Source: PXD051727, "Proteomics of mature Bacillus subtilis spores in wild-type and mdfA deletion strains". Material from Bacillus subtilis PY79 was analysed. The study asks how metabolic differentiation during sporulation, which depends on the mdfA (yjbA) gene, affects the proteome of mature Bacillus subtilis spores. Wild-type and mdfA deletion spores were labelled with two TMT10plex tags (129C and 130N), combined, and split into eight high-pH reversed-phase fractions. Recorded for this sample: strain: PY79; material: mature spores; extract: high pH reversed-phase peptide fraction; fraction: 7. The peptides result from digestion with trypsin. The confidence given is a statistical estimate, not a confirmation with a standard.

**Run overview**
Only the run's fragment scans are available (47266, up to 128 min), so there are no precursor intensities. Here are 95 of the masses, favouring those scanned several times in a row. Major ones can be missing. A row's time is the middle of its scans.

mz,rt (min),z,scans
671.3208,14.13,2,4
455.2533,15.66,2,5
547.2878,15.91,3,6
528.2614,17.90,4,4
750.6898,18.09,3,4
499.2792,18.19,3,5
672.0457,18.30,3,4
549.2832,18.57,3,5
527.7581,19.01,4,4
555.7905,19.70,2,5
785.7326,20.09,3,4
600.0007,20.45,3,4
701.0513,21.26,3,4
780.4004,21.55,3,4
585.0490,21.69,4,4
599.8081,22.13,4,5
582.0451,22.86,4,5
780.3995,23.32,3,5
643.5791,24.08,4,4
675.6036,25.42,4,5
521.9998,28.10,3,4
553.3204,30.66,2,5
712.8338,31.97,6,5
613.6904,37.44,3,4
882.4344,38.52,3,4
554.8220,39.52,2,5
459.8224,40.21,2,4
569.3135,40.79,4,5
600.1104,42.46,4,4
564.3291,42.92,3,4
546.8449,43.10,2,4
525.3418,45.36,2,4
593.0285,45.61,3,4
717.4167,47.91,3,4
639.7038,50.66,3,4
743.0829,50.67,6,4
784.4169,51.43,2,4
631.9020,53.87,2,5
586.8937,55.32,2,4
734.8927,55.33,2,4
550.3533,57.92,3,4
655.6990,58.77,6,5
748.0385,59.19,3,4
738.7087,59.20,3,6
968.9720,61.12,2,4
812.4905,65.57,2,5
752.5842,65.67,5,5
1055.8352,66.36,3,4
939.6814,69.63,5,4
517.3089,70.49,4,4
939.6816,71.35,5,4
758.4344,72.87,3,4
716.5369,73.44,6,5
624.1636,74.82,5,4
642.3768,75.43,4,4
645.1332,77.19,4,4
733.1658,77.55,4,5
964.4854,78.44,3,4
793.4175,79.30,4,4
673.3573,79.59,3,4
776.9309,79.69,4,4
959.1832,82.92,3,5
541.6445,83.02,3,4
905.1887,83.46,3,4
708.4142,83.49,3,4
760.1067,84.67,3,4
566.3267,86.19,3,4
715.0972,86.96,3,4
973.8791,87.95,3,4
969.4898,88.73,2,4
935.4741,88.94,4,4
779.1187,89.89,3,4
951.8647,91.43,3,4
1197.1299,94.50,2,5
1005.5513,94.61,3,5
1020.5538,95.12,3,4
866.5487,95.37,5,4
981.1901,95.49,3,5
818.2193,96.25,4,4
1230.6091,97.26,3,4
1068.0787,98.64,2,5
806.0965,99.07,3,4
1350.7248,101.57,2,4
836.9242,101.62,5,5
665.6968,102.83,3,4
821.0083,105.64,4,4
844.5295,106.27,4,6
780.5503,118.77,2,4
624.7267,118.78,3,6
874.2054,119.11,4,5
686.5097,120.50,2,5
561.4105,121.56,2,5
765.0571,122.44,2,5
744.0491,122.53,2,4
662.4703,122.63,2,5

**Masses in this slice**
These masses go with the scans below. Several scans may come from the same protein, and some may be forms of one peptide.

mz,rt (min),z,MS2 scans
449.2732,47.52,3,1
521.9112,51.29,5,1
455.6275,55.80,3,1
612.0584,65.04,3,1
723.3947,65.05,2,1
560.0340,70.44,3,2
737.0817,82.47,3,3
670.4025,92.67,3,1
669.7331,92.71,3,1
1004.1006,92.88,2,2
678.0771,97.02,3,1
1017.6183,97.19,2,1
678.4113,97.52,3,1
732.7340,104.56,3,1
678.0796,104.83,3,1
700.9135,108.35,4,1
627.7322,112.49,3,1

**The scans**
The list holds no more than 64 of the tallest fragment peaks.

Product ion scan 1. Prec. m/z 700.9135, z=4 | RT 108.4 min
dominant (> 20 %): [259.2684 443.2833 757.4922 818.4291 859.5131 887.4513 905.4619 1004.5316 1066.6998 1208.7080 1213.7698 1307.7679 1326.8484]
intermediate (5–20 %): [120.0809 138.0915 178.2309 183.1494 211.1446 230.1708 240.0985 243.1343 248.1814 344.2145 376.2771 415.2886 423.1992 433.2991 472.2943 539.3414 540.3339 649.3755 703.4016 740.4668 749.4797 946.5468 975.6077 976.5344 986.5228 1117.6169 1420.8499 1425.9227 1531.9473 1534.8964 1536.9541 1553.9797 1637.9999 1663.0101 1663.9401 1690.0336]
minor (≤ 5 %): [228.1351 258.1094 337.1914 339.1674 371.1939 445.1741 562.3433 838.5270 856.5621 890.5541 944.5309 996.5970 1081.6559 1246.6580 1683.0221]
Peptide call: (tmt)-NVPYDSVLEQVIFPLVPQK(tmt)R with an M+1 precursor
Chance of being right: 99%
Competing matches: nothing close
From: Uncharacterized oxidoreductase YxjF (yxjF, P42317)
Ion assignments:
120.0809 immonium F
183.1494 internal PL-28
211.1446 internal PL
228.1351 internal QV
230.1708 intact tag
240.0985 internal EQ-18
243.1343 internal LE
258.1094 internal EQ
344.2145 b1
371.1939 internal LEQ
415.2886 a2
443.2833 b2
540.3339 b3
703.4016 b4
740.4668 y4-17
757.4922 y4
818.4291 b5
856.5621 y5
887.4513 b6-18
905.4619 b6
976.5344 a7
986.5228 b7-18
1004.5316 b7
1066.6998 y7
1117.6169 b8
1213.7698 y8
1246.6580 b9
1326.8484 y9
1425.9227 y10
1536.9541 y11-17
1553.9797 y11
1683.0221 y12

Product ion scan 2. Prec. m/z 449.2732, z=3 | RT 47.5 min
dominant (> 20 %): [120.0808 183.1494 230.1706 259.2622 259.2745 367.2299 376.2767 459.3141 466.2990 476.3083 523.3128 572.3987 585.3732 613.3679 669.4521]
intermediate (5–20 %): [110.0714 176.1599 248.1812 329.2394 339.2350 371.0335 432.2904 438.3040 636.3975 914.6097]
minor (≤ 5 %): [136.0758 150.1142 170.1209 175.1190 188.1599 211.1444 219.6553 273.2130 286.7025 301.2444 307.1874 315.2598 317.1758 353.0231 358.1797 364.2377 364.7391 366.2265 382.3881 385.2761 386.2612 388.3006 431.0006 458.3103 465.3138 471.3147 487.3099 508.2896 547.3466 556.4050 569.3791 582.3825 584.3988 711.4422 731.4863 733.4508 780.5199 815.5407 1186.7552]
Peptide call: (tmt)-HVFPIM(ox)K(tmt)
Chance of being right: 99%
Competing matches: nothing close
From: Uncharacterized oxidoreductase YxjF (yxjF, P42317)
Ion assignments:
110.0714 immonium H
120.0808 immonium F
183.1494 internal PI-28
211.1444 internal PI
230.1706 intact tag
307.1874 b3^2
339.2350 a1
358.1797 internal PIM(ox)
367.2299 b1
376.2767 y1
438.3040 a2
459.3141 y2-64
466.2990 b2
523.3128 y2
572.3987 y3-64
585.3732 a3
613.3679 b3
636.3975 y3
669.4521 y4-64
733.4508 y4

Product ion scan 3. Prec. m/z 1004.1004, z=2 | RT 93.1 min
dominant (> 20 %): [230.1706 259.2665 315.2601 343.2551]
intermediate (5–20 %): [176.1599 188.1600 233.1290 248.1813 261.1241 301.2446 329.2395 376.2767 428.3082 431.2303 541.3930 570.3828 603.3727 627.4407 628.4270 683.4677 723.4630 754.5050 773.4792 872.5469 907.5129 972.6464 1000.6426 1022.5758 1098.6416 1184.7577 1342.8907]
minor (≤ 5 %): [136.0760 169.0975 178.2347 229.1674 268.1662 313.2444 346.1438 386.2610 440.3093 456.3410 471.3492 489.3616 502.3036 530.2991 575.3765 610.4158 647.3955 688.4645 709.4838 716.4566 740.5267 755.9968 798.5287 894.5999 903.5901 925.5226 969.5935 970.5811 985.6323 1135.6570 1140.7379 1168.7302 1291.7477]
Peptide call: (tmt)-VVISVAGNISDSFIK(tmt)
Chance of being right: 99%
Competing matches: nothing close
From: Uncharacterized zinc protease YmxG (ymxG, Q04805)
Ion assignments:
230.1706 intact tag
301.2446 a1
329.2395 b1
376.2767 y1
428.3082 b2
471.3492 y2-18
489.3616 y2
541.3930 b3
610.4158 b4-18
628.4270 b4
709.4838 b5-18
723.4630 y4
798.5287 b6
907.5129 y6-18
925.5226 y6
969.5935 b8

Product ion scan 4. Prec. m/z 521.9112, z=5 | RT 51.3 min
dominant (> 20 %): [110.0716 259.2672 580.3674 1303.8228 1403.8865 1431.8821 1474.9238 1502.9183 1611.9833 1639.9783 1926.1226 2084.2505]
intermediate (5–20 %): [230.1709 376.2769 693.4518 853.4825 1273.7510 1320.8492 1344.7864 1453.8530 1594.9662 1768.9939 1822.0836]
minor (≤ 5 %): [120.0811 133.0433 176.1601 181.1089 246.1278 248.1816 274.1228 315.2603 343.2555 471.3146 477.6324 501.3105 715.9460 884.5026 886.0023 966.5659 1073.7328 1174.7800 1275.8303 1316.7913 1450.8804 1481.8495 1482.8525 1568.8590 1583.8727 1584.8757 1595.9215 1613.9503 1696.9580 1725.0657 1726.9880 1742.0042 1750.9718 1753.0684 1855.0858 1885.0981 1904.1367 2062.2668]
Peptide call: (tmt)-K(tmt)K(tmt)ETEQAHLC(cam)LGFK(tmt)
Chance of being right: 99%
Competing matches: nothing close
From: Uncharacterized zinc protease YmxG (ymxG, Q04805)
Ion assignments:
110.0716 immonium H
120.0811 immonium F
133.0433 immonium C(cam)
230.1709 intact tag
246.1278 internal LC(cam)-28
274.1228 internal LC(cam)
376.2769 y1
580.3674 y3
693.4518 y4
853.4825 y5
966.5659 y6
1073.7328 b3
1174.7800 b4
1275.8303 a5
1303.8228 b5
1403.8865 a6
1431.8821 b6
1474.9238 a7
1502.9183 b7
1611.9833 a8
1639.9783 b8
1725.0657 a9
1753.0684 b9

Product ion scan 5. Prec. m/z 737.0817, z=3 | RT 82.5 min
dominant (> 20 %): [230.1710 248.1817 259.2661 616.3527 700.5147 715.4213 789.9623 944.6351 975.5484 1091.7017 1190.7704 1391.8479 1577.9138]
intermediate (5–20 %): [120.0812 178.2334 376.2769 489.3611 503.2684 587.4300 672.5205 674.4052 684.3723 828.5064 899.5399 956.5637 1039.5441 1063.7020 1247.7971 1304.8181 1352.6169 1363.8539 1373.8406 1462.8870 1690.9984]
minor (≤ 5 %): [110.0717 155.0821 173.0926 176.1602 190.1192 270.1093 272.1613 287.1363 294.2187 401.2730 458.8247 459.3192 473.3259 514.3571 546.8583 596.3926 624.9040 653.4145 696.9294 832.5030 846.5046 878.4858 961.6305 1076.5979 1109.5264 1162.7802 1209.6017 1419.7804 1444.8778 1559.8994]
Peptide call: (tmt)-DASLVIAGITPGFSQM(ox)K(tmt)
Chance of being right: 99%
Competing matches: nothing close
From: Uncharacterized protein YoxB (yoxB, P28671)
Ion assignments:
120.0812 immonium F
230.1710 intact tag
376.2769 y1
503.2684 b3
616.3527 b4
674.4052 y4-64
715.4213 b5
828.5064 b6
899.5399 b7
956.5637 b8
975.5484 y7-64
1039.5441 y7
1076.5979 y8-64

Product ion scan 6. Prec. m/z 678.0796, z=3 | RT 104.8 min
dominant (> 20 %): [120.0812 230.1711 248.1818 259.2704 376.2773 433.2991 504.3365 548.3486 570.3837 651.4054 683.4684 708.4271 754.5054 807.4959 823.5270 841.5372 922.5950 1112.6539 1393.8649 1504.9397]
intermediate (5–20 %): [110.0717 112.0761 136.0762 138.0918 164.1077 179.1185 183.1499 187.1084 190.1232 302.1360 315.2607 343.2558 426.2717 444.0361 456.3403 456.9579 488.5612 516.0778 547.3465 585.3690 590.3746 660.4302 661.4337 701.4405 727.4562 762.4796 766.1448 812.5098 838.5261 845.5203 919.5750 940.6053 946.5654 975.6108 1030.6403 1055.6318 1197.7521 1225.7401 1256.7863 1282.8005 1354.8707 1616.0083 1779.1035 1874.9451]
Peptide call: (tmt)-IINIASVN(deam)GLVGFAGK(tmt)
Chance of being right: 99%
Competing matches: nothing close
From: Uncharacterized oxidoreductase YxjF (yxjF, P42317)
Ion assignments:
120.0812 immonium F
187.1084 internal SV
230.1711 intact tag
302.1360 internal SVN(deam)
315.2607 a1
343.2558 b1
376.2773 y1
433.2991 y2
456.3403 b2
504.3365 y3
570.3837 b3
651.4054 y4
683.4684 b4
708.4271 y5
754.5054 b5
807.4959 y6
823.5270 b6-18
841.5372 b6
922.5950 b7-18
940.6053 b7
1055.6318 b8
1112.6539 b9
1197.7521 a10
1225.7401 b10

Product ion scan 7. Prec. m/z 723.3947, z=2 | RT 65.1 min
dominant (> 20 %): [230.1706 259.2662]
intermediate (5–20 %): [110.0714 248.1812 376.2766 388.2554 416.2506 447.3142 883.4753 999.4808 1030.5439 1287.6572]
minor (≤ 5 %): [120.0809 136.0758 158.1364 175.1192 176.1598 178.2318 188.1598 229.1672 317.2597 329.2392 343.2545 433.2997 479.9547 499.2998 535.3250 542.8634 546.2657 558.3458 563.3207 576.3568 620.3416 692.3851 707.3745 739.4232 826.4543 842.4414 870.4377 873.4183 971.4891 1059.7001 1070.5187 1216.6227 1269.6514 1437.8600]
Peptide call: (tmt)-WFGSYEAK(tmt)
Chance of being right: 99%
Competing matches: nothing close
From: Uncharacterized zinc protease YmxG (ymxG, Q04805)
Ion assignments:
120.0809 immonium F
136.0758 immonium Y
230.1706 intact tag
376.2766 y1
388.2554 a1
416.2506 b1
447.3142 y2
535.3250 a2
558.3458 y3-18
563.3207 b2
576.3568 y3
620.3416 b3
707.3745 b4
739.4232 y4
826.4543 y5
842.4414 a5
870.4377 b5
883.4753 y6
971.4891 a6
999.4808 b6
1030.5439 y7
1070.5187 b7

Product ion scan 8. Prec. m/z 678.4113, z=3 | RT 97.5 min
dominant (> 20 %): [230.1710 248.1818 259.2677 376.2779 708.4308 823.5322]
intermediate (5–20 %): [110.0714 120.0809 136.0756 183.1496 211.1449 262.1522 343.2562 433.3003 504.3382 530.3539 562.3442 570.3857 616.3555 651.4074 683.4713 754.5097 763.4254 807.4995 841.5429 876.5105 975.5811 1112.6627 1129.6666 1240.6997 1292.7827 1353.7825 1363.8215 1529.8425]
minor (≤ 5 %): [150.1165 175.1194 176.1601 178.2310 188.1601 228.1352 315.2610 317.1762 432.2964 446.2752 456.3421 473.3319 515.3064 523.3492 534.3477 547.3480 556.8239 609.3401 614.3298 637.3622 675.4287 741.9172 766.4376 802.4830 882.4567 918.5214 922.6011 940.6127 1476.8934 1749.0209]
Peptide call: (tmt)-IINIASVN(deam)GLVGFAGK(tmt) with an M+1 precursor
Chance of being right: 90%
Competing matches: nothing close
From: Uncharacterized oxidoreductase YxjF (yxjF, P42317)
Ion assignments:
120.0809 immonium F
230.1710 intact tag
315.2610 a1
343.2562 b1
376.2779 y1
433.3003 y2
456.3421 b2
504.3382 y3
570.3857 b3
651.4074 y4
683.4713 b4
708.4308 y5
754.5097 b5
807.4995 y6
823.5322 b6-18
841.5429 b6
922.6011 b7-18
940.6127 b7
1112.6627 b9
1363.8215 b12-18

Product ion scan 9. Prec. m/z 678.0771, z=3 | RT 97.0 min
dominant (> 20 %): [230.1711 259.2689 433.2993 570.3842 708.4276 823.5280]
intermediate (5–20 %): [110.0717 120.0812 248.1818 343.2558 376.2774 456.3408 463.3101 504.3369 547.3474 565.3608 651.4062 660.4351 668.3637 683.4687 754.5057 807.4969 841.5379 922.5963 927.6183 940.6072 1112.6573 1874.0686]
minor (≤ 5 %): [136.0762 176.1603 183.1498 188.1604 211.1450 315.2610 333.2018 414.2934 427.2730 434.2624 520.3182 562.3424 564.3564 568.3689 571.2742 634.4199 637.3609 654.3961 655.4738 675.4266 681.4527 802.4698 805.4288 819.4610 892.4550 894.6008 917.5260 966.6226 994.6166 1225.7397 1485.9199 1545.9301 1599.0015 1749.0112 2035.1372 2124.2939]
The same precursor as scan 6, but 8 min earlier. Shared peaks include that scan's b9, b10, y1, y2, y3, y4, y5 and y6.
Peptide call: (tmt)-IINIASVN(deam)GLVGFAGK(tmt)
Chance of being right: 95%
Competing matches: nothing close
From: Uncharacterized oxidoreductase YxjF (yxjF, P42317)
Ion assignments:
120.0812 immonium F
230.1711 intact tag
315.2610 a1
343.2558 b1
376.2774 y1
433.2993 y2
456.3408 b2
504.3369 y3
570.3842 b3
651.4062 y4
655.4738 a4
683.4687 b4
708.4276 y5
754.5057 b5
807.4969 y6
823.5280 b6-18
841.5379 b6
922.5963 b7-18
940.6072 b7
1112.6573 b9
1225.7397 b10

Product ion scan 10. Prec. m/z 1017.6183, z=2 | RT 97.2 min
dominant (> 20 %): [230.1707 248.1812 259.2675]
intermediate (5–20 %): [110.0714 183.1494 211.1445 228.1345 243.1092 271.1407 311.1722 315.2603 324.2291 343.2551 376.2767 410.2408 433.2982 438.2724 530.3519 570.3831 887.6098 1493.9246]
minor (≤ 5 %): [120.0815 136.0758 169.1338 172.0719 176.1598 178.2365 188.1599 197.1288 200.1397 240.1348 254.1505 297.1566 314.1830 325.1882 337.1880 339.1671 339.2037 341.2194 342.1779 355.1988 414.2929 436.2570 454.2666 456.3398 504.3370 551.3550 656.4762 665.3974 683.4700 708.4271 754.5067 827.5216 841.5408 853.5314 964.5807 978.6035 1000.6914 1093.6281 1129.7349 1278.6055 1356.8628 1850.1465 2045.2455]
Peptide call: (tmt)-IINIASVN(deam)GLVGFAGK(tmt) with an M+2 precursor
Chance of being right: 85%
Competing matches: nothing close
From: Uncharacterized oxidoreductase YxjF (yxjF, P42317)
Ion assignments:
120.0815 immonium F
230.1707 intact tag
315.2603 a1
343.2551 b1
376.2767 y1
433.2982 y2
456.3398 b2
504.3370 y3
570.3831 b3
683.4700 b4
708.4271 y5
754.5067 b5
841.5408 b6

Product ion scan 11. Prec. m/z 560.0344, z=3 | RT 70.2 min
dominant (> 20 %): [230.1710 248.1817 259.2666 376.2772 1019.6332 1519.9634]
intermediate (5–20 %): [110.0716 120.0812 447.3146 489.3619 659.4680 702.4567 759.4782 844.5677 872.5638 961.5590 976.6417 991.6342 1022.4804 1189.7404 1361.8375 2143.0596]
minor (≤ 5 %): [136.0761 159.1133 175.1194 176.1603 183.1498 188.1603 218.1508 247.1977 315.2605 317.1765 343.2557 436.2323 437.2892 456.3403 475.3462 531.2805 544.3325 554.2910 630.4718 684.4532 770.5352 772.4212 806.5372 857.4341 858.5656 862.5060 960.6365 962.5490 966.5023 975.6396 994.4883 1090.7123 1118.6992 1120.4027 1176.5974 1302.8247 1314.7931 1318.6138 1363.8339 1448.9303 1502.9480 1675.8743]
Peptide call: (tmt)-K(tmt)N(deam)GLFVALK(tmt)
Chance of being right: 99%
Competing matches: nothing close
From: Ribosomal RNA small subunit methyltransferase G (rsmG, P25813)
Ion assignments:
120.0812 immonium F
230.1710 intact tag
376.2772 y1
489.3619 y2
659.4680 y4
684.4532 b2-18
702.4567 b2
759.4782 b3
806.5372 y5
844.5677 a4
872.5638 b4
976.6417 y7
991.6342 a5
1019.6332 b5
1090.7123 a6
1118.6992 b6
1189.7404 b7
1302.8247 b8

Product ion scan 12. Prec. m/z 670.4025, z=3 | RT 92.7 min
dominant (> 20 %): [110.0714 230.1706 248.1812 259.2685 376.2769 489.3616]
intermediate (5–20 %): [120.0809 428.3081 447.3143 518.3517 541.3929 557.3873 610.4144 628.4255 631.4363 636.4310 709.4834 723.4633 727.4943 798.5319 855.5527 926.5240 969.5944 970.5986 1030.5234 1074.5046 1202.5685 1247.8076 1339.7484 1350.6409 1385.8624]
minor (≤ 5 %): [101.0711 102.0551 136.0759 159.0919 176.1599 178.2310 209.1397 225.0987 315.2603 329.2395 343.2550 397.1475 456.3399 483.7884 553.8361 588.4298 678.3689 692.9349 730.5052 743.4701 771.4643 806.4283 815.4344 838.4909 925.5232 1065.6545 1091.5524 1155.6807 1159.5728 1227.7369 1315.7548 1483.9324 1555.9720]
Peptide call: (tmt)-VVISVAGNISDSFIK(tmt) with an M+2 precursor
Chance of being right: 99%
Competing matches: nothing close
From: Uncharacterized zinc protease YmxG (ymxG, Q04805)
Ion assignments:
120.0809 immonium F
230.1706 intact tag
329.2395 b1
376.2769 y1
428.3081 b2
489.3616 y2
541.3929 b3
610.4144 b4-18
628.4255 b4
636.4310 y3
709.4834 b5-18
723.4633 y4
727.4943 b5
798.5319 b6
838.4909 y5
855.5527 b7
925.5232 y6
926.5240 y6 isotope
969.5944 b8
970.5986 b8 isotope
1065.6545 b9-17

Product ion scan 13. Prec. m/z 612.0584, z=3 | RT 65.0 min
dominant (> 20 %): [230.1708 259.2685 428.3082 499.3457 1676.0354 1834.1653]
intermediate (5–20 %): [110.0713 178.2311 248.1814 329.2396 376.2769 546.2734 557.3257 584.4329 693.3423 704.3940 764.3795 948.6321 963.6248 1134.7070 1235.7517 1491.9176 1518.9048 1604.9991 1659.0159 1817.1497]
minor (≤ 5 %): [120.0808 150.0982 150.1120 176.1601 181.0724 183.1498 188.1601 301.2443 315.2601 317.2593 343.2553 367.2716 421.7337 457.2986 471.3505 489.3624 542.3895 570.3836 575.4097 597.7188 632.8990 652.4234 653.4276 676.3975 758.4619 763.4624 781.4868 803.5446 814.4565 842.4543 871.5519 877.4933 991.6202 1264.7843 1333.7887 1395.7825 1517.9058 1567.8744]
Peptide call: (tmt)-INLTSITEK(tmt)K(tmt)
Chance of being right: 90%
Competing matches: nothing close
From: Ribosomal RNA small subunit methyltransferase G (rsmG, P25813)
Ion assignments:
230.1708 intact tag
315.2601 a1
343.2553 b1
367.2716 y2^2
376.2769 y1
457.2986 b2
542.3895 a3
570.3836 b3
632.8990 y7^2
758.4619 b5
871.5519 b6
963.6248 y4
1264.7843 y7
1491.9176 y9
1834.1653 precursor

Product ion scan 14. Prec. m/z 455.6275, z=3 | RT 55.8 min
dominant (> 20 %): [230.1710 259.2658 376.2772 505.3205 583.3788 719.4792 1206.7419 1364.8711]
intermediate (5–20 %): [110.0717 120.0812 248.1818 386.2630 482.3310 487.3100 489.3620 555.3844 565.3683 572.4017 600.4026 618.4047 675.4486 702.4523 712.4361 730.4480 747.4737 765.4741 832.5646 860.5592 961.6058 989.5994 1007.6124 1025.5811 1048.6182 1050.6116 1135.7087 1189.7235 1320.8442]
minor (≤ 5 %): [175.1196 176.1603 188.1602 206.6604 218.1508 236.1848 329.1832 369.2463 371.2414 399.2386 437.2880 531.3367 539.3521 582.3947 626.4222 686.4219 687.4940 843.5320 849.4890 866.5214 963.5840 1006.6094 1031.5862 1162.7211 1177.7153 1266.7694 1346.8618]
Peptide call: (tmt)-RITFLEK(tmt)
Chance of being right: 95%
Competing matches: nothing close
From: Ribosomal RNA small subunit methyltransferase G (rsmG, P25813)
Ion assignments:
120.0812 immonium F
230.1710 intact tag
376.2772 y1
482.3310 b2-17
487.3100 y2-18
505.3205 y2
582.3947 b3-18
583.3788 b3-17
600.4026 b3
618.4047 y3
719.4792 a4
730.4480 b4-17
747.4737 b4
765.4741 y4
832.5646 a5
843.5320 b5-17
849.4890 y5-17
860.5592 b5
866.5214 y5
961.6058 a6
989.5994 b6
1364.8711 precursor

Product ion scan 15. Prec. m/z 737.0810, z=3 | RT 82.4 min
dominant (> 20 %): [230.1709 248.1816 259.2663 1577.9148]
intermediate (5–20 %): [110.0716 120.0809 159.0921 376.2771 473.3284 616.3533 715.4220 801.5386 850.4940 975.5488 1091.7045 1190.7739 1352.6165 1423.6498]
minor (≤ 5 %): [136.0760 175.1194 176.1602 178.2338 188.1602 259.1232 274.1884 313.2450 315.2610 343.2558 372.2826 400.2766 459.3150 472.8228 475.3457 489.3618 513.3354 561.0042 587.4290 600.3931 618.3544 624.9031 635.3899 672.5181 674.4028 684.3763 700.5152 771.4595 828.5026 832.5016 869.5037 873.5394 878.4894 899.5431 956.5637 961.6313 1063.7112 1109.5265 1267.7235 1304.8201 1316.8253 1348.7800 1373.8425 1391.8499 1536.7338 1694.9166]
Same precursor as scan 5 and at about the same time. Shared peaks include scan 5's b4, b5, b6, b7, b8 and y1.
Peptide call: (tmt)-DASLVIAGITPGFSQM(ox)K(tmt)
Chance of being right: 85%
Competing matches: nothing close
From: Uncharacterized protein YoxB (yoxB, P28671)
Ion assignments:
120.0809 immonium F
230.1709 intact tag
376.2771 y1
459.3150 y2-64
616.3533 b4
674.4028 y4-64
715.4220 b5
828.5026 b6
899.5431 b7
956.5637 b8
975.5488 y7-64

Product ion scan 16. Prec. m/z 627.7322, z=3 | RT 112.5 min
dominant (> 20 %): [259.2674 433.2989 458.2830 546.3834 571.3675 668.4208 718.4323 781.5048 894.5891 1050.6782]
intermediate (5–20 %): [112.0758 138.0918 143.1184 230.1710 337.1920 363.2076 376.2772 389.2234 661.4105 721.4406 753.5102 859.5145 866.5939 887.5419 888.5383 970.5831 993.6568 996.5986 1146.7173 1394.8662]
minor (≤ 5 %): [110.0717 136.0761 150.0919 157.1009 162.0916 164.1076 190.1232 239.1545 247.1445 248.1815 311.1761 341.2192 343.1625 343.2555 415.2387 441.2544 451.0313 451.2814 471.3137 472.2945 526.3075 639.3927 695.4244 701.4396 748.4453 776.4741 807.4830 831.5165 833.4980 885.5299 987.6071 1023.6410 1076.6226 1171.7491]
Peptide call: (tmt)-LDLPLIVGIGDIGK(tmt)
Chance of being right: 99%
Competing matches: nothing close
From: Stage V sporulation protein AE (spoVAEA, P40870)
Ion assignments:
230.1710 intact tag
343.1625 internal GIGD
343.2555 b1
376.2772 y1
433.2989 y2
458.2830 b2
546.3834 y3
571.3675 b3
661.4105 y4
668.4208 b4
718.4323 y5
753.5102 a5
781.5048 b5
831.5165 y6
866.5939 a6
888.5383 y7
894.5891 b6
970.5831 y8-17
987.6071 y8
993.6568 b7
1050.6782 b8

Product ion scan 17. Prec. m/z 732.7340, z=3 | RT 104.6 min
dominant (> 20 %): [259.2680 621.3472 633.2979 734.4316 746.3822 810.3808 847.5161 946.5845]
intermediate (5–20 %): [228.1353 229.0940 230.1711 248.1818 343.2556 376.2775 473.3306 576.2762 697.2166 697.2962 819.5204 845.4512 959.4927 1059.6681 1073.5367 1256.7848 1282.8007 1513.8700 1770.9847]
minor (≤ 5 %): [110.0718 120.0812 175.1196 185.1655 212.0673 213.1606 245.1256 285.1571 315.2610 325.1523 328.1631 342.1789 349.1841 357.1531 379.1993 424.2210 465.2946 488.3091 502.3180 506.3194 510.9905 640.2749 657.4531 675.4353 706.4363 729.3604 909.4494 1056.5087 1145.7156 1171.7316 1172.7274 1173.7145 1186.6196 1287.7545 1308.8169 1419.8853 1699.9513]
Peptide call: (tmt)-IYDLIVLNNVLGGSM(ox)SSR
Chance of being right: 99%
Competing matches: nothing close
From: Uncharacterized zinc protease YmxG (ymxG, Q04805)
Ion assignments:
175.1196 y1
185.1655 internal IV-28
213.1606 internal IV
228.1353 internal LN
229.0940 internal NN
230.1711 intact tag
245.1256 y2-17
315.2610 a1
328.1631 internal NNV
342.1789 internal LNN
343.2556 b1
349.1841 y3
488.3091 b2-18
506.3194 b2
576.2762 y6-64
621.3472 b3
633.2979 y7-64
640.2749 y6
697.2962 y7
706.4363 a4
734.4316 b4
746.3822 y8-64
810.3808 y8
819.5204 a5
845.4512 y9-64
847.5161 b5
909.4494 y9
946.5845 b6
959.4927 y10-64
1059.6681 b7
1073.5367 y11-64
1145.7156 a8
1173.7145 b8
1186.6196 y12-64
1287.7545 b9

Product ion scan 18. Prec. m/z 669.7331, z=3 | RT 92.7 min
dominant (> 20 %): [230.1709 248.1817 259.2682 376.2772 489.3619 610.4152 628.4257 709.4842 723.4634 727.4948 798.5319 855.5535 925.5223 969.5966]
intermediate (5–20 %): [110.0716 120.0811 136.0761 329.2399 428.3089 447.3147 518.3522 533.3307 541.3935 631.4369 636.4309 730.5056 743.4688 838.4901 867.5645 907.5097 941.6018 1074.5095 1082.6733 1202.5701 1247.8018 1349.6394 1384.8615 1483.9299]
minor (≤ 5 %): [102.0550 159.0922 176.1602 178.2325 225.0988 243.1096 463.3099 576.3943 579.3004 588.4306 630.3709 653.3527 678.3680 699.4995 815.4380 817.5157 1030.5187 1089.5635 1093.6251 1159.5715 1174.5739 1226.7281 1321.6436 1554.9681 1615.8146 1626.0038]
Same neutral mass as scan 3, in a different charge state and at about the same time. The peaks in common include scan 3's b3, b4, b6, b8, y1, y2, y4 and y6.
Peptide call: (tmt)-VVISVAGNISDSFIK(tmt)
Chance of being right: 99%
Competing matches: nothing close
From: Uncharacterized zinc protease YmxG (ymxG, Q04805)
Ion assignments:
120.0811 immonium F
230.1709 intact tag
243.1096 internal AGN
329.2399 b1
376.2772 y1
428.3089 b2
489.3619 y2
541.3935 b3
610.4152 b4-18
628.4257 b4
636.4309 y3
699.4995 a5
709.4842 b5-18
723.4634 y4
727.4948 b5
798.5319 b6
838.4901 y5
855.5535 b7
907.5097 y6-18
925.5223 y6
941.6018 a8
969.5966 b8
1082.6733 b9

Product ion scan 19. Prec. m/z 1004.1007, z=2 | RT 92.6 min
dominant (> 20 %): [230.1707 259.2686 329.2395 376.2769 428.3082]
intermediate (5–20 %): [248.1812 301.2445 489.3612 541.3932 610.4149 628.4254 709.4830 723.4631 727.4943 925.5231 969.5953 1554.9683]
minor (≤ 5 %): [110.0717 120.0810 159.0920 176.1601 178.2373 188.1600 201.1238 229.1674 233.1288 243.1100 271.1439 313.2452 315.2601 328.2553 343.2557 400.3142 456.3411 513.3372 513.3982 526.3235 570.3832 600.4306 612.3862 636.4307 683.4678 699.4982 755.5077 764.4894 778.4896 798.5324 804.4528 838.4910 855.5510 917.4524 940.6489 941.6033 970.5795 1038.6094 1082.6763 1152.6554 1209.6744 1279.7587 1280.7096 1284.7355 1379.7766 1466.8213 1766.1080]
Same precursor as scan 3. Shared peaks include scan 3's b3, b4, b6, b8, y1, y2, y4 and y6.
Peptide call: (tmt)-VVISVAGNISDSFIK(tmt)
Chance of being right: 99%
Competing matches: nothing close
From: Uncharacterized zinc protease YmxG (ymxG, Q04805)
Ion assignments:
120.0810 immonium F
201.1238 internal IS
230.1707 intact tag
243.1100 internal AGN
301.2445 a1
329.2395 b1
376.2769 y1
400.3142 a2
428.3082 b2
489.3612 y2
513.3982 a3
541.3932 b3
600.4306 a4
610.4149 b4-18
628.4254 b4
636.4307 y3
699.4982 a5
709.4830 b5-18
723.4631 y4
727.4943 b5
798.5324 b6
838.4910 y5
855.5510 b7
925.5231 y6
941.6033 a8
969.5953 b8
1038.6094 y7
1082.6763 b9
1152.6554 y8
1209.6744 y9
1280.7096 y10
1284.7355 b11
1379.7766 y11
1466.8213 y12

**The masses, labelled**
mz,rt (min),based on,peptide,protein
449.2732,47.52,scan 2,(tmt)-HVFPIM(ox)K(tmt),yxjF
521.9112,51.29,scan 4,(tmt)-K(tmt)K(tmt)ETEQAHLC(cam)LGFK(tmt),ymxG
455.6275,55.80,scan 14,(tmt)-RITFLEK(tmt),rsmG
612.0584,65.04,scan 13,(tmt)-INLTSITEK(tmt)K(tmt),rsmG
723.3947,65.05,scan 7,(tmt)-WFGSYEAK(tmt),ymxG
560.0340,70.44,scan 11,(tmt)-K(tmt)N(deam)GLFVALK(tmt),rsmG
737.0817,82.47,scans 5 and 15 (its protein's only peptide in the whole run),(tmt)-DASLVIAGITPGFSQM(ox)K(tmt),yoxB (rests on one peptide)
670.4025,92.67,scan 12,(tmt)-VVISVAGNISDSFIK(tmt) with an M+2 precursor,ymxG
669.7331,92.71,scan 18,(tmt)-VVISVAGNISDSFIK(tmt),ymxG
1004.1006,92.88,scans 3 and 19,(tmt)-VVISVAGNISDSFIK(tmt),ymxG
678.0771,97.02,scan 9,(tmt)-IINIASVN(deam)GLVGFAGK(tmt),yxjF
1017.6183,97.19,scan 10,(tmt)-IINIASVN(deam)GLVGFAGK(tmt) with an M+2 precursor,yxjF
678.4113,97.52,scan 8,(tmt)-IINIASVN(deam)GLVGFAGK(tmt) with an M+1 precursor,yxjF
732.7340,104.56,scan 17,(tmt)-IYDLIVLNNVLGGSM(ox)SSR,ymxG
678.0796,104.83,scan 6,(tmt)-IINIASVN(deam)GLVGFAGK(tmt),yxjF
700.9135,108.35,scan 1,(tmt)-NVPYDSVLEQVIFPLVPQK(tmt)R with an M+1 precursor,yxjF
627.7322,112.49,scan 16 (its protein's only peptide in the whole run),(tmt)-LDLPLIVGIGDIGK(tmt),spoVAEA (rests on one peptide)

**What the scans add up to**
- Scans 1, 2, 6, 8, 9 and 10: 3 peptides of Uncharacterized oxidoreductase YxjF (yxjF, P42317). These scans cover residues 121-127, 134-149 and 202-221 of its 257 residues.
- Scans 3, 4, 7, 12, 17, 18 and 19: 4 peptides of Uncharacterized zinc protease YmxG (ymxG, Q04805). These scans cover residues 184-198, 203-210, 229-242 and 251-268 of its 409 residues.
- Scans 11, 13 and 14: 3 peptides of Ribosomal RNA small subunit methyltransferase G (rsmG, P25813). These scans cover residues 39-48, 105-111 and 165-173 of its 239 residues.